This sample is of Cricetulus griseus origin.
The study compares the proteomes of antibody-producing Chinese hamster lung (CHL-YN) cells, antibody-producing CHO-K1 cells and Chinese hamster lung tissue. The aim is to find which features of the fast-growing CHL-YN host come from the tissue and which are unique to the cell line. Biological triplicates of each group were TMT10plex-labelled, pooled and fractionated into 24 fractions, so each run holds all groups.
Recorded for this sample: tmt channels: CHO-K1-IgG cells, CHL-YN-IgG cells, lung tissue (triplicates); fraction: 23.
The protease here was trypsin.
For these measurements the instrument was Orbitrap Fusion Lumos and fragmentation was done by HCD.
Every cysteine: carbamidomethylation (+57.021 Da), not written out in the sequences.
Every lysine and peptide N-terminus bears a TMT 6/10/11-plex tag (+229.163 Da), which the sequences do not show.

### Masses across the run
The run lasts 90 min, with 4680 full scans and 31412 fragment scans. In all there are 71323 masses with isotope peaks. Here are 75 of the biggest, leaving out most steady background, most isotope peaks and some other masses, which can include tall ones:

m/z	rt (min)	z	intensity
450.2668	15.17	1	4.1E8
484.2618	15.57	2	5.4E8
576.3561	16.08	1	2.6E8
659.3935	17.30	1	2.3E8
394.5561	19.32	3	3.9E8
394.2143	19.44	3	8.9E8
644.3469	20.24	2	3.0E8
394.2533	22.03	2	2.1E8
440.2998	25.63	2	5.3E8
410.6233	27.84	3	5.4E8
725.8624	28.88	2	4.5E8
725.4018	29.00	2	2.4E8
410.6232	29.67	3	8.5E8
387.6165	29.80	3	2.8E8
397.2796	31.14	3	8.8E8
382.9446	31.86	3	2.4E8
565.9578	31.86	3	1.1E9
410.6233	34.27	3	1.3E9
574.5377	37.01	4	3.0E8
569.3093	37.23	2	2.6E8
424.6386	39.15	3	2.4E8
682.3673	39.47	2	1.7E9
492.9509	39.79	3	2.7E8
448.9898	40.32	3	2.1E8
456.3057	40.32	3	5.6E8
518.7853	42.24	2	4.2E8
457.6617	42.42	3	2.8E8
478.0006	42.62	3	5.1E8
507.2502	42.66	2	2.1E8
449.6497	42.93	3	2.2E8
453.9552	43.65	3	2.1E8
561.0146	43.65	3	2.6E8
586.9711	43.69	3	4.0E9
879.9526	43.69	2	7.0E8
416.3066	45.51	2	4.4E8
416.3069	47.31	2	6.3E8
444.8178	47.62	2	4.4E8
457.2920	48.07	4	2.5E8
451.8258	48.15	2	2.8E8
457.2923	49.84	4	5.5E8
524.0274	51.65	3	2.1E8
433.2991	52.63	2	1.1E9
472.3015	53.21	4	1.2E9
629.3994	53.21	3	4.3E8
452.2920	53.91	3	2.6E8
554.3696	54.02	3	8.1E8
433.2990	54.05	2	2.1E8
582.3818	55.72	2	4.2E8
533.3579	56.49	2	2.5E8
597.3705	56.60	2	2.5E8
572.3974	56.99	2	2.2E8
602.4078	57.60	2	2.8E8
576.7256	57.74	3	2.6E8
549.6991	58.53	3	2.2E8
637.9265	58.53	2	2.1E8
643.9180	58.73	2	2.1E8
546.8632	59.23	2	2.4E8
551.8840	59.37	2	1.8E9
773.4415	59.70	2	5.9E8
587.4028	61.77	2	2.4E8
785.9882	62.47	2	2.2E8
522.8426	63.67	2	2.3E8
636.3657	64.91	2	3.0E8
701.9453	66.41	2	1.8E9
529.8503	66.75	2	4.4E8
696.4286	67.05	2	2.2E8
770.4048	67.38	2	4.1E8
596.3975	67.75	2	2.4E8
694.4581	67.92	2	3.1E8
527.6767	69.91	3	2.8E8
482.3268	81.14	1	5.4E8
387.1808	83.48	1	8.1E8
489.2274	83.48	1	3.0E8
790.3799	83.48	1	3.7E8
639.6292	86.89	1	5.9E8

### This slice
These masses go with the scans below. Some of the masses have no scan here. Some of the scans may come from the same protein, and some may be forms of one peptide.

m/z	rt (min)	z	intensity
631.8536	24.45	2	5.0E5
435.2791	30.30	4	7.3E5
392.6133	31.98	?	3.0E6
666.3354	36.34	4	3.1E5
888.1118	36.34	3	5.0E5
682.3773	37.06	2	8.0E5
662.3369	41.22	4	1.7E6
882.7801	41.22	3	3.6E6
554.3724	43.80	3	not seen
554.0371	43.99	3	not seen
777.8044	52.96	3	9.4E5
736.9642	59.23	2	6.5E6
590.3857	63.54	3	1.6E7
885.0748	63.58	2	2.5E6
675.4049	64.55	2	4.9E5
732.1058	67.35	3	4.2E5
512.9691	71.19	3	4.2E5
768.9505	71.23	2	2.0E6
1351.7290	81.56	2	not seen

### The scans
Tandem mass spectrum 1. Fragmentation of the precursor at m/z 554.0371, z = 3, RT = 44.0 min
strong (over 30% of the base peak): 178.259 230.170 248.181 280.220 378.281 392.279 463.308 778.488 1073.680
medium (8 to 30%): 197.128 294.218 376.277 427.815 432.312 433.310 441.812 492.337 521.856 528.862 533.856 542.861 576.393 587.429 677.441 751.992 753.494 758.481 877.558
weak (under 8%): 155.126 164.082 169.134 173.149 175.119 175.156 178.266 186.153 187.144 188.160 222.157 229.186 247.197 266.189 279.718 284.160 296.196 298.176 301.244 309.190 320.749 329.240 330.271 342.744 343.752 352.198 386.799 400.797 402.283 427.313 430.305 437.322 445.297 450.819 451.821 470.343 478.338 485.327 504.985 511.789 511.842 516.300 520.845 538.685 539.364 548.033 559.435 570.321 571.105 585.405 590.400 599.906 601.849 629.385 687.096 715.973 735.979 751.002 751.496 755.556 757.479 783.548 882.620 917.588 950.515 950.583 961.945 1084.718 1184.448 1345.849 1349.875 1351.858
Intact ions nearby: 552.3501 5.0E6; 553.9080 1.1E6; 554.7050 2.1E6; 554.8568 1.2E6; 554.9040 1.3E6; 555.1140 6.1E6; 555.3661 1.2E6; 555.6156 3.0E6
Peptide: KPVVTTISK - 99%
Assigned peaks: {"230.170": "cleaved tag", "294.218": "b1²⁺", "296.196": "int PVV", "342.744": "b2²⁺", "376.277": "y1", "392.279": "b3²⁺", "441.812": "b4²⁺", "445.297": "y2-H2O", "463.308": "y2", "492.337": "b5²⁺", "533.856": "b6-H2O²⁺", "542.861": "b6²⁺", "548.033": "precursor-H2O³⁺", "559.435": "a1", "576.393": "y3", "587.429": "b1", "590.400": "b7-H2O²⁺", "677.441": "y4", "755.556": "a3", "778.488": "y5", "783.548": "b3", "877.558": "y6", "882.620": "b4", "1073.680": "y8", "1084.718": "b6"}

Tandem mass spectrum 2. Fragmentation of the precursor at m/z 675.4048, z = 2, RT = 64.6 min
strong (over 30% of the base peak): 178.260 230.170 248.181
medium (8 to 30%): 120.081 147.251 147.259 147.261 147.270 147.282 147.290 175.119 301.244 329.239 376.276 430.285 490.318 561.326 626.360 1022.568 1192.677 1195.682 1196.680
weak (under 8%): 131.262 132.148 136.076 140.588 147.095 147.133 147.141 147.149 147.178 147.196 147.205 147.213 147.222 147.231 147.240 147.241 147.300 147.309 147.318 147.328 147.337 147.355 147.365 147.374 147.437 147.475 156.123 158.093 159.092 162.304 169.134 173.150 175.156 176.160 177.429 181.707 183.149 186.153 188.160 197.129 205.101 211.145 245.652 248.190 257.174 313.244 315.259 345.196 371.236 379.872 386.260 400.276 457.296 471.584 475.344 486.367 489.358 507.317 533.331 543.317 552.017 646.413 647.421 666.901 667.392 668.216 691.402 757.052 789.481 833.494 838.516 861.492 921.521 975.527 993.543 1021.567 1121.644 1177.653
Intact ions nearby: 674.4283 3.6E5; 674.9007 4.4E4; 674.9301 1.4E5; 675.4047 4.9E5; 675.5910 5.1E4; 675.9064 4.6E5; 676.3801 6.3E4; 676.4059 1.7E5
Peptide: VTMLWNK - 85%
Assigned peaks: {"159.092": "immonium W", "230.170": "cleaved tag", "301.244": "a1", "329.239": "b1", "376.276": "y1", "430.285": "b2", "490.318": "y2", "533.331": "a3", "543.317": "b3-H2O", "561.326": "b3", "789.481": "y4", "1021.567": "y6"}

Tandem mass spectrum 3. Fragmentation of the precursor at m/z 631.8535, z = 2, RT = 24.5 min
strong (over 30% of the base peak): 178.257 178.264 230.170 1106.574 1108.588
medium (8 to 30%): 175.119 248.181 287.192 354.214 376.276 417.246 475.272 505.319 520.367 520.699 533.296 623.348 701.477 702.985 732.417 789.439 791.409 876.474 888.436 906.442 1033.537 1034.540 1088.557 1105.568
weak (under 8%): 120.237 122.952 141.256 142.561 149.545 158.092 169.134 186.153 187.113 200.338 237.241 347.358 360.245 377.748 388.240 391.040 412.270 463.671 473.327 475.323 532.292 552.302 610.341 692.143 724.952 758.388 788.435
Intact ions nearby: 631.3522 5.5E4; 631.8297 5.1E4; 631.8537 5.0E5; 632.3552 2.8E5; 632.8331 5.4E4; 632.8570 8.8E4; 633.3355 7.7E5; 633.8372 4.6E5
Peptide: GTSGPEEK - 80%
Assigned peaks: {"230.170": "cleaved tag", "287.192": "b1", "360.245": "a2", "376.276": "y1", "388.240": "b2", "475.272": "b3", "505.319": "y2", "532.292": "b4", "758.388": "b6", "788.435": "y5"}

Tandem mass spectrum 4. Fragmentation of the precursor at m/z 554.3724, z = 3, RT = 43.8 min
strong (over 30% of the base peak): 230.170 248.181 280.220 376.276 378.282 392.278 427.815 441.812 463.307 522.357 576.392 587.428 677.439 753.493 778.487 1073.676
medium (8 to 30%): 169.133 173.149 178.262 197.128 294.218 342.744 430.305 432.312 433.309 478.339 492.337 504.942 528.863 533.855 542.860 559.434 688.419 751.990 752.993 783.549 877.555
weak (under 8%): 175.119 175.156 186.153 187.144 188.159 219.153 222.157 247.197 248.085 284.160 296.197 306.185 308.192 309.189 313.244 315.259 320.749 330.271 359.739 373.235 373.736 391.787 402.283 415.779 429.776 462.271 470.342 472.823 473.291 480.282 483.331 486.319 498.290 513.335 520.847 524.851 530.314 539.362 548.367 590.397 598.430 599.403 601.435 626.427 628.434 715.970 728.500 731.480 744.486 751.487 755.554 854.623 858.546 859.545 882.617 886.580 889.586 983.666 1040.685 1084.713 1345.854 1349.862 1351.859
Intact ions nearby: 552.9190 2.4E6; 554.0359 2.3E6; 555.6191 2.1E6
Peptide: KPVVTTISK via the M+1 peak - 99%
Assigned peaks: {"169.133": "int PV-CO", "197.128": "int PV", "230.170": "cleaved tag", "294.218": "b1²⁺", "296.197": "int PVV", "342.744": "b2²⁺", "376.276": "y1", "392.278": "b3²⁺", "441.812": "b4²⁺", "463.307": "y2", "483.331": "b5-H2O²⁺", "492.337": "b5²⁺", "498.290": "int PVVTT", "533.855": "b6-H2O²⁺", "542.860": "b6²⁺", "548.367": "precursor-NH3³⁺", "559.434": "a1", "576.392": "y3", "587.428": "b1", "590.397": "b7-H2O²⁺", "599.403": "b7²⁺", "677.439": "y4", "755.554": "a3", "778.487": "y5", "783.549": "b3", "854.623": "a4", "859.545": "y6-H2O", "877.555": "y6", "882.617": "b4", "983.666": "b5", "1073.676": "y8", "1084.713": "b6"}

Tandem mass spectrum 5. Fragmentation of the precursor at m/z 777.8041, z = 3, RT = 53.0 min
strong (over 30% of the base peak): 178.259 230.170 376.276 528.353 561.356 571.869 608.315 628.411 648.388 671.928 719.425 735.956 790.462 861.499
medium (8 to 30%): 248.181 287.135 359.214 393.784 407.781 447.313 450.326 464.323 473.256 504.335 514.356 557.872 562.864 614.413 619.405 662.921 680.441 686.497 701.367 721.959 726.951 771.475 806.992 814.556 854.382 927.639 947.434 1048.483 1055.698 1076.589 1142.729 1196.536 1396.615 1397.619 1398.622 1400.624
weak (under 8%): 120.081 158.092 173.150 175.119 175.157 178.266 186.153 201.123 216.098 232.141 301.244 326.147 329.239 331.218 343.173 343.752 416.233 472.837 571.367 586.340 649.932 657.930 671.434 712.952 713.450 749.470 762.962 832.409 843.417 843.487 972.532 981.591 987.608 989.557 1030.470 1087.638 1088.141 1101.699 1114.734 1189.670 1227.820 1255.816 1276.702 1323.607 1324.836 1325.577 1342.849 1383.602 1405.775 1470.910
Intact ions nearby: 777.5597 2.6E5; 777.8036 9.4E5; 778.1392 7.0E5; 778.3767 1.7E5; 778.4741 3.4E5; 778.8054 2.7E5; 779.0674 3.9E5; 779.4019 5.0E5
Peptide: VKQLQSISQAAASGGAK - 99%
Assigned peaks: {"201.123": "int SI", "216.098": "int QS", "230.170": "cleaved tag", "287.135": "int SQA", "301.244": "a1", "329.239": "b1", "343.752": "b2²⁺", "376.276": "y1", "407.781": "b3²⁺", "447.313": "y2", "464.323": "b4²⁺", "504.335": "y3", "528.353": "b5²⁺", "561.356": "y4", "562.864": "b6-H2O²⁺", "571.869": "b6²⁺", "586.340": "y11-H2O²⁺", "619.405": "b7-H2O²⁺", "628.411": "b7²⁺", "648.388": "y5", "662.921": "b8-H2O²⁺", "671.928": "b8²⁺", "686.497": "b2", "719.425": "y6", "726.951": "b9-H2O²⁺", "735.956": "b9²⁺", "762.962": "b10-NH3²⁺", "771.475": "b10²⁺", "790.462": "y7", "806.992": "b11²⁺", "814.556": "b3", "843.487": "y8-H2O", "861.499": "y8", "927.639": "b4", "972.532": "y9-NH3", "989.557": "y9", "1055.698": "b5", "1076.589": "y10", "1114.734": "a6", "1142.729": "b6", "1189.670": "y11", "1227.820": "a7", "1255.816": "b7", "1276.702": "y12", "1324.836": "b8-H2O", "1342.849": "b8", "1470.910": "b9"}
Looks chimeric with: EGGIDMDTFQGR, charge 2, m/z 777.88; its peaks: y1 175.119, y2 232.141, b2 416.233, b3 473.256, y5 608.315, b5 701.367, b6 832.409, y7 854.382, b7 947.434, b8 1048.483, y11 1196.536, b10 1323.607

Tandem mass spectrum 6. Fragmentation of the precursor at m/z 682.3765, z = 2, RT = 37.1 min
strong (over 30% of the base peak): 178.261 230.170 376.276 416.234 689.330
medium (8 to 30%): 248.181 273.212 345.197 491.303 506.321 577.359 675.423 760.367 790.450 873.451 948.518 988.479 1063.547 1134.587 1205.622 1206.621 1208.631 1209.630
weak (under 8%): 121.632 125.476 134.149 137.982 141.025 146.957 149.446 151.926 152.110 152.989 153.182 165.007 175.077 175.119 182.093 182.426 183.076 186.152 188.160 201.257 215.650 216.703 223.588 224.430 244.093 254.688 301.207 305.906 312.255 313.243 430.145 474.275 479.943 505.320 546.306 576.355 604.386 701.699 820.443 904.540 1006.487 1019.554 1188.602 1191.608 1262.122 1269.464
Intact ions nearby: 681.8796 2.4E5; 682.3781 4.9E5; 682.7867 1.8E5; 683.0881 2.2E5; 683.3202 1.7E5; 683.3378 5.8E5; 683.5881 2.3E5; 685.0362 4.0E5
Peptide: ADGTDAIDK - 99%
Assigned peaks: {"230.170": "cleaved tag", "273.212": "a1", "301.207": "b1", "376.276": "y1", "416.234": "b2", "474.275": "y2-NH3", "491.303": "y2", "604.386": "y3", "675.423": "y4", "689.330": "b5", "760.367": "b6", "790.450": "y5", "873.451": "b7", "948.518": "y7", "988.479": "b8", "1063.547": "y8"}

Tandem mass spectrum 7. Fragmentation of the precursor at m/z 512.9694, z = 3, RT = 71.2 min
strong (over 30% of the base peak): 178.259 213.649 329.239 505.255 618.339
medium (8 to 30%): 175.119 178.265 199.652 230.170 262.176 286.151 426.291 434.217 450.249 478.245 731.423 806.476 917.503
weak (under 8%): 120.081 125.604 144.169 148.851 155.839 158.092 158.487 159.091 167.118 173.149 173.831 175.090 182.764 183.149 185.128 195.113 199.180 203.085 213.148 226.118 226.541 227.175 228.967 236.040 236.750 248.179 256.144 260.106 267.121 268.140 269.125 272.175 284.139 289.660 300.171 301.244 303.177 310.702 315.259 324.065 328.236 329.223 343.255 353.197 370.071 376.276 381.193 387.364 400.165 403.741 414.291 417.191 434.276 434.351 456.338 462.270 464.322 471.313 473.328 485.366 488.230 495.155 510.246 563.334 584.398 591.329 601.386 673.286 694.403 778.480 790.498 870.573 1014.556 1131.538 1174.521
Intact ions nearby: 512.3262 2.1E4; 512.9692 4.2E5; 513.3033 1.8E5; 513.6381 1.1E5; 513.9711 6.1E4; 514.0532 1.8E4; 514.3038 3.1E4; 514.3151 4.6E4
Peptide: VPPPWLIAMQR - 99%
Assigned peaks: {"158.092": "y1-NH3", "159.091": "immonium W", "167.118": "int PP-CO", "175.090": "int AM-CO", "175.119": "y1", "185.128": "int IA", "195.113": "int PP", "199.180": "int LI-CO", "203.085": "int AM", "227.175": "int LI", "230.170": "cleaved tag", "256.144": "int PW-CO", "260.106": "int MQ", "272.175": "int WL-CO", "284.139": "int PW", "286.151": "y2-NH3", "300.171": "int WL", "301.244": "a1", "303.177": "y2", "329.239": "b1", "381.193": "int PPW", "417.191": "y3-NH3", "426.291": "b2", "434.217": "y3", "478.245": "int PPPW", "488.230": "y4-NH3", "505.255": "y4", "591.329": "int PPPWL", "618.339": "y5", "731.423": "y6", "778.480": "a5", "806.476": "b5", "917.503": "y7", "1014.556": "y8"}

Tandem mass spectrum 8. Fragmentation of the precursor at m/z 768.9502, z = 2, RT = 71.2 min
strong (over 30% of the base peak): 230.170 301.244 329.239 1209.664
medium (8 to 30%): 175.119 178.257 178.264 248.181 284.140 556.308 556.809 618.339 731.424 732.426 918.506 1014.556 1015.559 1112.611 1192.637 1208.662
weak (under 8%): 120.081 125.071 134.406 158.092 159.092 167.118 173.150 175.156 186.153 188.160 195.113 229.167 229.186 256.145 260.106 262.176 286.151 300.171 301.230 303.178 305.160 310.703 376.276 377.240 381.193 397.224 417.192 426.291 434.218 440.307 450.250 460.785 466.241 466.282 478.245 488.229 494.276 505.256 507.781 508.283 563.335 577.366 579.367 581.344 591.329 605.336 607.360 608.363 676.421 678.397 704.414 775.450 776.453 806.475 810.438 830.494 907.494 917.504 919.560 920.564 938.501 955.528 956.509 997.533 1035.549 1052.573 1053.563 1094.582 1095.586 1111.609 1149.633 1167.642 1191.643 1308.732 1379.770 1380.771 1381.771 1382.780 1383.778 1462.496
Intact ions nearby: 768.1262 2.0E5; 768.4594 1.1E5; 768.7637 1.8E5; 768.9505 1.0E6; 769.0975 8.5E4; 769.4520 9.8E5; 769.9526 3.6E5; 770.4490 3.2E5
Same neutral mass as scan 7, in a different charge state and at about the same time. The peaks in common include scan 7's y1, y2, y3, y4, y5, y6, y7 and y8.
Peptide: VPPPWLIAMQR - 99%
Assigned peaks: {"158.092": "y1-NH3", "159.092": "immonium W", "175.119": "y1", "230.170": "cleaved tag", "286.151": "y2-NH3", "301.244": "a1", "303.178": "y2", "329.239": "b1", "381.193": "int PPW", "397.224": "int PWL", "417.192": "y3-NH3", "426.291": "b2", "434.218": "y3", "478.245": "int PPPW", "488.229": "y4-NH3", "494.276": "int PPWL", "505.256": "y4", "507.781": "y8²⁺", "556.308": "y9²⁺", "581.344": "int PWLIA", "591.329": "int PPPWL", "607.360": "int PPWLI", "618.339": "y5", "678.397": "int PPWLIA", "704.414": "int PPPWLI", "731.424": "y6", "806.475": "b5", "917.504": "y7", "919.560": "b6", "997.533": "y8-NH3", "1014.556": "y8", "1094.582": "y9-NH3", "1111.609": "y9", "1191.643": "y10-NH3", "1208.662": "y10"}

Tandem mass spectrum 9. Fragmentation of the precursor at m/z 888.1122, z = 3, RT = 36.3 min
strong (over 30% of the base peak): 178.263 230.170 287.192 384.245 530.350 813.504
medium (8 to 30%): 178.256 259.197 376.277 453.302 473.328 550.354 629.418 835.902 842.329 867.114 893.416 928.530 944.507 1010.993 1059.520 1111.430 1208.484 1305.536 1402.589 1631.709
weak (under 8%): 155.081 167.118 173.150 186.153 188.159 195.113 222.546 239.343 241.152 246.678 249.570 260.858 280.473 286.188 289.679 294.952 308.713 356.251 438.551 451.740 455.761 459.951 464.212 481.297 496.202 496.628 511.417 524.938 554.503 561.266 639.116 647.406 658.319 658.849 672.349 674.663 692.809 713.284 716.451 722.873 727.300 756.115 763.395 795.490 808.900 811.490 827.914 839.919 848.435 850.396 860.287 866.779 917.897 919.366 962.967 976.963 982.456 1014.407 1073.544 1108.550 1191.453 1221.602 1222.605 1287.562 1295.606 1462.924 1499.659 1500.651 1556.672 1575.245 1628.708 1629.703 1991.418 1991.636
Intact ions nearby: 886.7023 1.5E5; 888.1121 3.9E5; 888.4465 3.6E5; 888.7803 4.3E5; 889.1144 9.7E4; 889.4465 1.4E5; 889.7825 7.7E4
Peptide: GPPPPPGDENREM(+15.99)DDPSVGPK - 99%
Assigned peaks: {"230.170": "cleaved tag", "259.197": "a1", "287.192": "b1", "356.251": "a2", "376.277": "y1", "384.245": "b2", "453.302": "a3", "455.761": "y7-H2O²⁺", "464.212": "int PPPGD", "473.328": "y2", "481.297": "b3", "496.202": "int PPGDE", "530.350": "y3", "561.266": "int PPPPGD", "629.418": "y4", "672.349": "b11²⁺", "716.451": "y5", "795.490": "y6-H2O", "813.504": "y6", "866.779": "precursor-CH4SO³⁺", "928.530": "y7", "944.507": "b8", "1073.544": "b9"}

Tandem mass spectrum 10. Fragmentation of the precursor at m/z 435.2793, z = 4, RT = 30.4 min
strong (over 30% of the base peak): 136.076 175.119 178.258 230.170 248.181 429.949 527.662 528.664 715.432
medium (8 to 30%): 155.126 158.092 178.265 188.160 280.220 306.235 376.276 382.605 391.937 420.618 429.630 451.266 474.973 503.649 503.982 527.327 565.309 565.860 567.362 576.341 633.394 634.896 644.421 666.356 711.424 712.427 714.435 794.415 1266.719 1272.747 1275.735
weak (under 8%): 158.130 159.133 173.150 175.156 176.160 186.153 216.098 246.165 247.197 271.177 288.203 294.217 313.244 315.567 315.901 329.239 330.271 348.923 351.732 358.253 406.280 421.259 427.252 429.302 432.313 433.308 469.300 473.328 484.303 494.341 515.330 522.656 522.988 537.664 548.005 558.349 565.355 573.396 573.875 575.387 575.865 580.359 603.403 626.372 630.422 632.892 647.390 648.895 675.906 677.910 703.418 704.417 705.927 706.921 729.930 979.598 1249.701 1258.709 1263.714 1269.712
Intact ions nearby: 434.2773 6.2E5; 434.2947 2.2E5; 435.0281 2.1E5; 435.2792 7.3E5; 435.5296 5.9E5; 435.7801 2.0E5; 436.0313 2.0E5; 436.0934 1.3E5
Peptide: KKQTNYLR - 99%
Assigned peaks: {"136.076": "immonium Y", "158.092": "y1-NH3", "175.119": "y1", "230.170": "cleaved tag", "271.177": "y2-NH3", "288.203": "y2", "294.217": "b1²⁺", "315.567": "b2³⁺", "315.901": "b2³⁺+i", "358.253": "b3³⁺", "391.937": "b4³⁺", "429.949": "b5³⁺", "451.266": "y3", "484.303": "b6³⁺", "565.309": "y4", "576.341": "y7²⁺", "644.421": "b5²⁺", "666.356": "y5", "794.415": "y6"}

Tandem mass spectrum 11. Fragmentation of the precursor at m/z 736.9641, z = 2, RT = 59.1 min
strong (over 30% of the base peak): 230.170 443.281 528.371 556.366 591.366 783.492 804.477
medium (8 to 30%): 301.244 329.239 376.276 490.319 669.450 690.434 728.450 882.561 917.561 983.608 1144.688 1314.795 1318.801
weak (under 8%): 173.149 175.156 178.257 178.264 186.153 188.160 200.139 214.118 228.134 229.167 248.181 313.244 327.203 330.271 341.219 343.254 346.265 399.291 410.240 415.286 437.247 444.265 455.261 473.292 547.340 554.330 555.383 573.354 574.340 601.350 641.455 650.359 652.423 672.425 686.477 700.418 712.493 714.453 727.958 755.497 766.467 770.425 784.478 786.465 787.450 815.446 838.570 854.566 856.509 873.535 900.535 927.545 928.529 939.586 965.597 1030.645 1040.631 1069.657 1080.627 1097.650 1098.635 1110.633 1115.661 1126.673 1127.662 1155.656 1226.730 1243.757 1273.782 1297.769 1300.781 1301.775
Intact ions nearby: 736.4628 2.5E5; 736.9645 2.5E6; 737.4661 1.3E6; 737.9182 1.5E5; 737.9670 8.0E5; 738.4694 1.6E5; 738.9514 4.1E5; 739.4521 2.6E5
Peptide: VNILNVTNK - 99%
Assigned peaks: {"200.139": "int NI-CO", "214.118": "int NV", "228.134": "int NI", "230.170": "cleaved tag", "301.244": "a1", "327.203": "int LNV", "329.239": "b1", "341.219": "int NIL", "376.276": "y1", "415.286": "a2", "443.281": "b2", "455.261": "int NILN", "473.292": "y2-NH3", "490.319": "y2", "528.371": "a3", "556.366": "b3", "573.354": "y3-H2O", "574.340": "y3-NH3", "591.366": "y3", "641.455": "a4", "652.423": "b4-NH3", "669.450": "b4", "672.425": "y4-H2O", "690.434": "y4", "727.958": "precursor-H2O²⁺", "728.450": "precursor-NH3²⁺", "755.497": "a5", "766.467": "b5-NH3", "783.492": "b5", "786.465": "y5-H2O", "787.450": "y5-NH3", "804.477": "y5", "854.566": "a6", "882.561": "b6", "900.535": "y6-NH3", "917.561": "y6", "965.597": "b7-H2O", "983.608": "b7", "1030.645": "y7", "1069.657": "a8", "1080.627": "b8-NH3", "1097.650": "b8", "1126.673": "y8-H2O", "1127.662": "y8-NH3", "1144.688": "y8"}

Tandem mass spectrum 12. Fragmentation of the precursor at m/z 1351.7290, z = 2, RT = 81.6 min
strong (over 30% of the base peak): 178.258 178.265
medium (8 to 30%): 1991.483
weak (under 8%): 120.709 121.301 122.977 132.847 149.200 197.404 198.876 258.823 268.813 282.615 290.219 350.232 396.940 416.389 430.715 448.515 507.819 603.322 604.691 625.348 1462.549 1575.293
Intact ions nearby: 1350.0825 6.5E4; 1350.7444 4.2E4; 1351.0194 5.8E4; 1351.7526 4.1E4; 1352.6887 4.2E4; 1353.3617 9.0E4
Peptide: unassigned

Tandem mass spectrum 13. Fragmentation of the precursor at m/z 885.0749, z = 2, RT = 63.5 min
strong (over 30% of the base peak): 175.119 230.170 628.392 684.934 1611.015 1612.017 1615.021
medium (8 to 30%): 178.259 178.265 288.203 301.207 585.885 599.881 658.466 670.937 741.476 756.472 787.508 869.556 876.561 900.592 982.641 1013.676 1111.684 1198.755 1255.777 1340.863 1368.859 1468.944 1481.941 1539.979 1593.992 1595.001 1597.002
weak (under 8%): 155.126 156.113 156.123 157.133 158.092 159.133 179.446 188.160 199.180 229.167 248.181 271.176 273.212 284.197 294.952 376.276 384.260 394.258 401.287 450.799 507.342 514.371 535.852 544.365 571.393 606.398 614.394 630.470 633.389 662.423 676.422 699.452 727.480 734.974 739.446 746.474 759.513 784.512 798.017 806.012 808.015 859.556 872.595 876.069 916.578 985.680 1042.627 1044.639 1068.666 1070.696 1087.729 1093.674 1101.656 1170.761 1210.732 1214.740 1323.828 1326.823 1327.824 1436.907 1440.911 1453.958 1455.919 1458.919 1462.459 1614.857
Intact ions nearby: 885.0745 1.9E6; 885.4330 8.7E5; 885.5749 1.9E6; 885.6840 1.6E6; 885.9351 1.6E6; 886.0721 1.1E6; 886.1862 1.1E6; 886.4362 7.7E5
Peptide: AKELLGQGLLLR - 99%
Assigned peaks: {"158.092": "y1-NH3", "175.119": "y1", "230.170": "cleaved tag", "271.176": "y2-NH3", "273.212": "a1", "284.197": "int LLG", "288.203": "y2", "301.207": "b1", "384.260": "y3-NH3", "401.287": "y3", "514.371": "y4", "535.852": "b6²⁺", "571.393": "y5", "599.881": "b7²⁺", "628.392": "b8²⁺", "630.470": "a2", "658.466": "b2", "676.422": "b9-NH3²⁺", "684.934": "b9²⁺", "699.452": "y6", "734.974": "y11²⁺", "739.446": "y7-NH3", "741.476": "b10²⁺", "756.472": "y7", "759.513": "a3", "787.508": "b3", "798.017": "b11²⁺", "869.556": "y8", "872.595": "a4", "876.069": "precursor-H2O²⁺", "876.561": "precursor-NH3²⁺", "900.592": "b4", "982.641": "y9", "985.680": "a5", "1013.676": "b5", "1070.696": "b6", "1093.674": "y10-H2O", "1111.684": "y10", "1170.761": "a7", "1198.755": "b7", "1255.777": "b8", "1340.863": "a9", "1368.859": "b9", "1453.958": "a10", "1468.944": "y11", "1481.941": "b10"}

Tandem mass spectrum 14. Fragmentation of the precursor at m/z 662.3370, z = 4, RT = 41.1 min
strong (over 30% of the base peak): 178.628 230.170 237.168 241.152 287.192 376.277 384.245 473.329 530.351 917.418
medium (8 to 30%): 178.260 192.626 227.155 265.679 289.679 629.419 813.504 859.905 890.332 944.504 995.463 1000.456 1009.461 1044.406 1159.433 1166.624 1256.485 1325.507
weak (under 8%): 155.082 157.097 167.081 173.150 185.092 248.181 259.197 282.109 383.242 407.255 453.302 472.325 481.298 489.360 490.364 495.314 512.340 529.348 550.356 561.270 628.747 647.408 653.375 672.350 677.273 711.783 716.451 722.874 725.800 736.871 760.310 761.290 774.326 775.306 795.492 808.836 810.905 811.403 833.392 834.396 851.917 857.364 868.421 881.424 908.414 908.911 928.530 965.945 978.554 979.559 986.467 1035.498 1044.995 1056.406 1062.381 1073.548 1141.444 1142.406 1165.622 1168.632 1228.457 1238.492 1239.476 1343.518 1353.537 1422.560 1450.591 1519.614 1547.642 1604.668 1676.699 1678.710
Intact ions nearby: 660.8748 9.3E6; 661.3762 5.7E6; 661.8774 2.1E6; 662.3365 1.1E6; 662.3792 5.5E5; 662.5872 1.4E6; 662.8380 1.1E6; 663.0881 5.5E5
Compared with scan 9, this peptide measures about 16.00 Da lighter. Shared peaks include scan 9's b11²⁺, y1, y2, y3, y4, y5, y6 and y7.
Peptide: GPPPPPGDENREMDDPSVGPK - 99%
Assigned peaks: {"155.082": "int PG", "157.097": "int VG", "167.081": "int PS-H2O", "185.092": "int PS", "230.170": "cleaved tag", "237.168": "y2²⁺", "259.197": "a1", "265.679": "y3²⁺", "287.192": "b1", "376.277": "y1", "384.245": "b2", "407.255": "y6²⁺", "453.302": "a3", "473.329": "y2", "481.298": "b3", "512.340": "y3-H2O", "530.351": "y3", "561.270": "int PPPPGD", "629.419": "y4", "672.350": "b11²⁺", "716.451": "y5", "736.871": "b12²⁺", "795.492": "y6-H2O", "813.504": "y6", "851.917": "y13²⁺", "859.905": "b14²⁺", "908.414": "b15-H2O²⁺", "908.911": "b15-NH3²⁺", "917.418": "b15²⁺", "928.530": "y7", "944.504": "b8", "965.945": "b16²⁺", "986.467": "y16²⁺", "1000.456": "b17-H2O²⁺", "1009.461": "b17²⁺", "1073.548": "b9"}

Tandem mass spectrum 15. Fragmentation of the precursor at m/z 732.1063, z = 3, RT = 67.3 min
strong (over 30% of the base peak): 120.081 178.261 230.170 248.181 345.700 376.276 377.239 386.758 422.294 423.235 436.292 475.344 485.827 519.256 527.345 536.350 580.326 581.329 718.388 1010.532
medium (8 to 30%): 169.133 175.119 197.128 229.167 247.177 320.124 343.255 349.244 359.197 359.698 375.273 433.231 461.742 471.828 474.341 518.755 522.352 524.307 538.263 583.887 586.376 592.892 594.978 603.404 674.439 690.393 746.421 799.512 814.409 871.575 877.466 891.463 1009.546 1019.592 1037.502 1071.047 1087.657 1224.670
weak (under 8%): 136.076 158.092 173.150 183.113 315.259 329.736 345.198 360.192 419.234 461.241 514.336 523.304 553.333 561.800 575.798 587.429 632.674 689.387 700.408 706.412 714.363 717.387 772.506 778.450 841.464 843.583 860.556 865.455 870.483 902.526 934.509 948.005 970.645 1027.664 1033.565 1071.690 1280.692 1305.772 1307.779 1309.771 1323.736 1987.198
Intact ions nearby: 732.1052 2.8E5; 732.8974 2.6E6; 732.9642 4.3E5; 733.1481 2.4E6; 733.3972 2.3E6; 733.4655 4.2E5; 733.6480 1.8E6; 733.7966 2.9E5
Peptide: KANVVTLPVYLN(+0.98)FTR - 99%
Assigned peaks: {"120.081": "immonium F", "136.076": "immonium Y", "158.092": "y1-NH3", "175.119": "y1", "230.170": "cleaved tag", "329.736": "b2²⁺", "360.192": "int PVY", "386.758": "b3²⁺", "423.235": "y3", "436.292": "b4²⁺", "485.827": "b5²⁺", "527.345": "b6-H2O²⁺", "536.350": "b6²⁺", "538.263": "y4", "583.887": "b7-H2O²⁺", "587.429": "b1", "592.892": "b7²⁺", "772.506": "b3", "814.409": "y6", "843.583": "a4", "871.575": "b4", "970.645": "b5", "1010.532": "y8", "1071.690": "b6", "1224.670": "y10", "1323.736": "y11"}

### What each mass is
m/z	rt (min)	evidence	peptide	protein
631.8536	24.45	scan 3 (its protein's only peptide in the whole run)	GTSGPEEK (uncertain)	Complement component C6 (A0A9J7JD76), if the peptide is right (rests on one peptide)
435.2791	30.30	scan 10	KKQTNYLR	Dync1h1
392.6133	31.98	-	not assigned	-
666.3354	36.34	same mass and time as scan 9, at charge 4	GPPPPPGDENREM(+15.99)DDPSVGPK	Splicing factor 3B subunit 2 (G3I2F2)
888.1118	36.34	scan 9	GPPPPPGDENREM(+15.99)DDPSVGPK	Splicing factor 3B subunit 2 (G3I2F2)
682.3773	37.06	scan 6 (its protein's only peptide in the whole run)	ADGTDAIDK	Potassium channel tetramerisation domain containing 18 (A0A8C2MBF9) (rests on one peptide)
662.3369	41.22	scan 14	GPPPPPGDENREMDDPSVGPK	Splicing factor 3B subunit 2 (G3I2F2)
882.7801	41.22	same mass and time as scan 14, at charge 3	GPPPPPGDENREMDDPSVGPK	Splicing factor 3B subunit 2 (G3I2F2)
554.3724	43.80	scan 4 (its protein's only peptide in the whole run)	KPVVTTISK via the M+1 peak	Cystine/glutamate transporter (A0A098KXA9) (rests on one peptide)
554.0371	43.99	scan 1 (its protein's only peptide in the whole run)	KPVVTTISK	Cystine/glutamate transporter (A0A098KXA9) (rests on one peptide)
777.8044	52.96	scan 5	VKQLQSISQAAASGGAK	Dync1h1
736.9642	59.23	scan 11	VNILNVTNK	Eif2a
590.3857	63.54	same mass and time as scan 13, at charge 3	AKELLGQGLLLR	Eukaryotic translation initiation factor 3 subunit C (A0A9J7FLA0)
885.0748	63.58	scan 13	AKELLGQGLLLR	Eukaryotic translation initiation factor 3 subunit C (A0A9J7FLA0)
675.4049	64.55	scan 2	VTMLWNK	Eif2a
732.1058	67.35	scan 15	KANVVTLPVYLN(+0.98)FTR	Dync1h1
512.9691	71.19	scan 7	VPPPWLIAMQR	Splicing factor 3B subunit 2 (G3I2F2)
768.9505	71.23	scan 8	VPPPWLIAMQR	Splicing factor 3B subunit 2 (G3I2F2)
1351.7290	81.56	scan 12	not assigned	-

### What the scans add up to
- Scans 2 and 11: 2 peptides of Eukaryotic translation initiation factor 2A (Eif2a, A0A8C2MH21). These scans cover residues 69-77 and 234-240 of its 592 residues.
- Scans 5, 10 and 15: 3 peptides of Cytoplasmic dynein 1 heavy chain 1 (Dync1h1, A0A8C2QIZ6). These scans cover residues 4446-4453, 4490-4506 and 4605-4619 of its 4650 residues.
- Scans 7, 8, 9 and 14: 2 peptides of Splicing factor 3B subunit 2 (I79_017595, G3I2F2). These scans cover residues 288-308 and 668-678 of its 935 residues.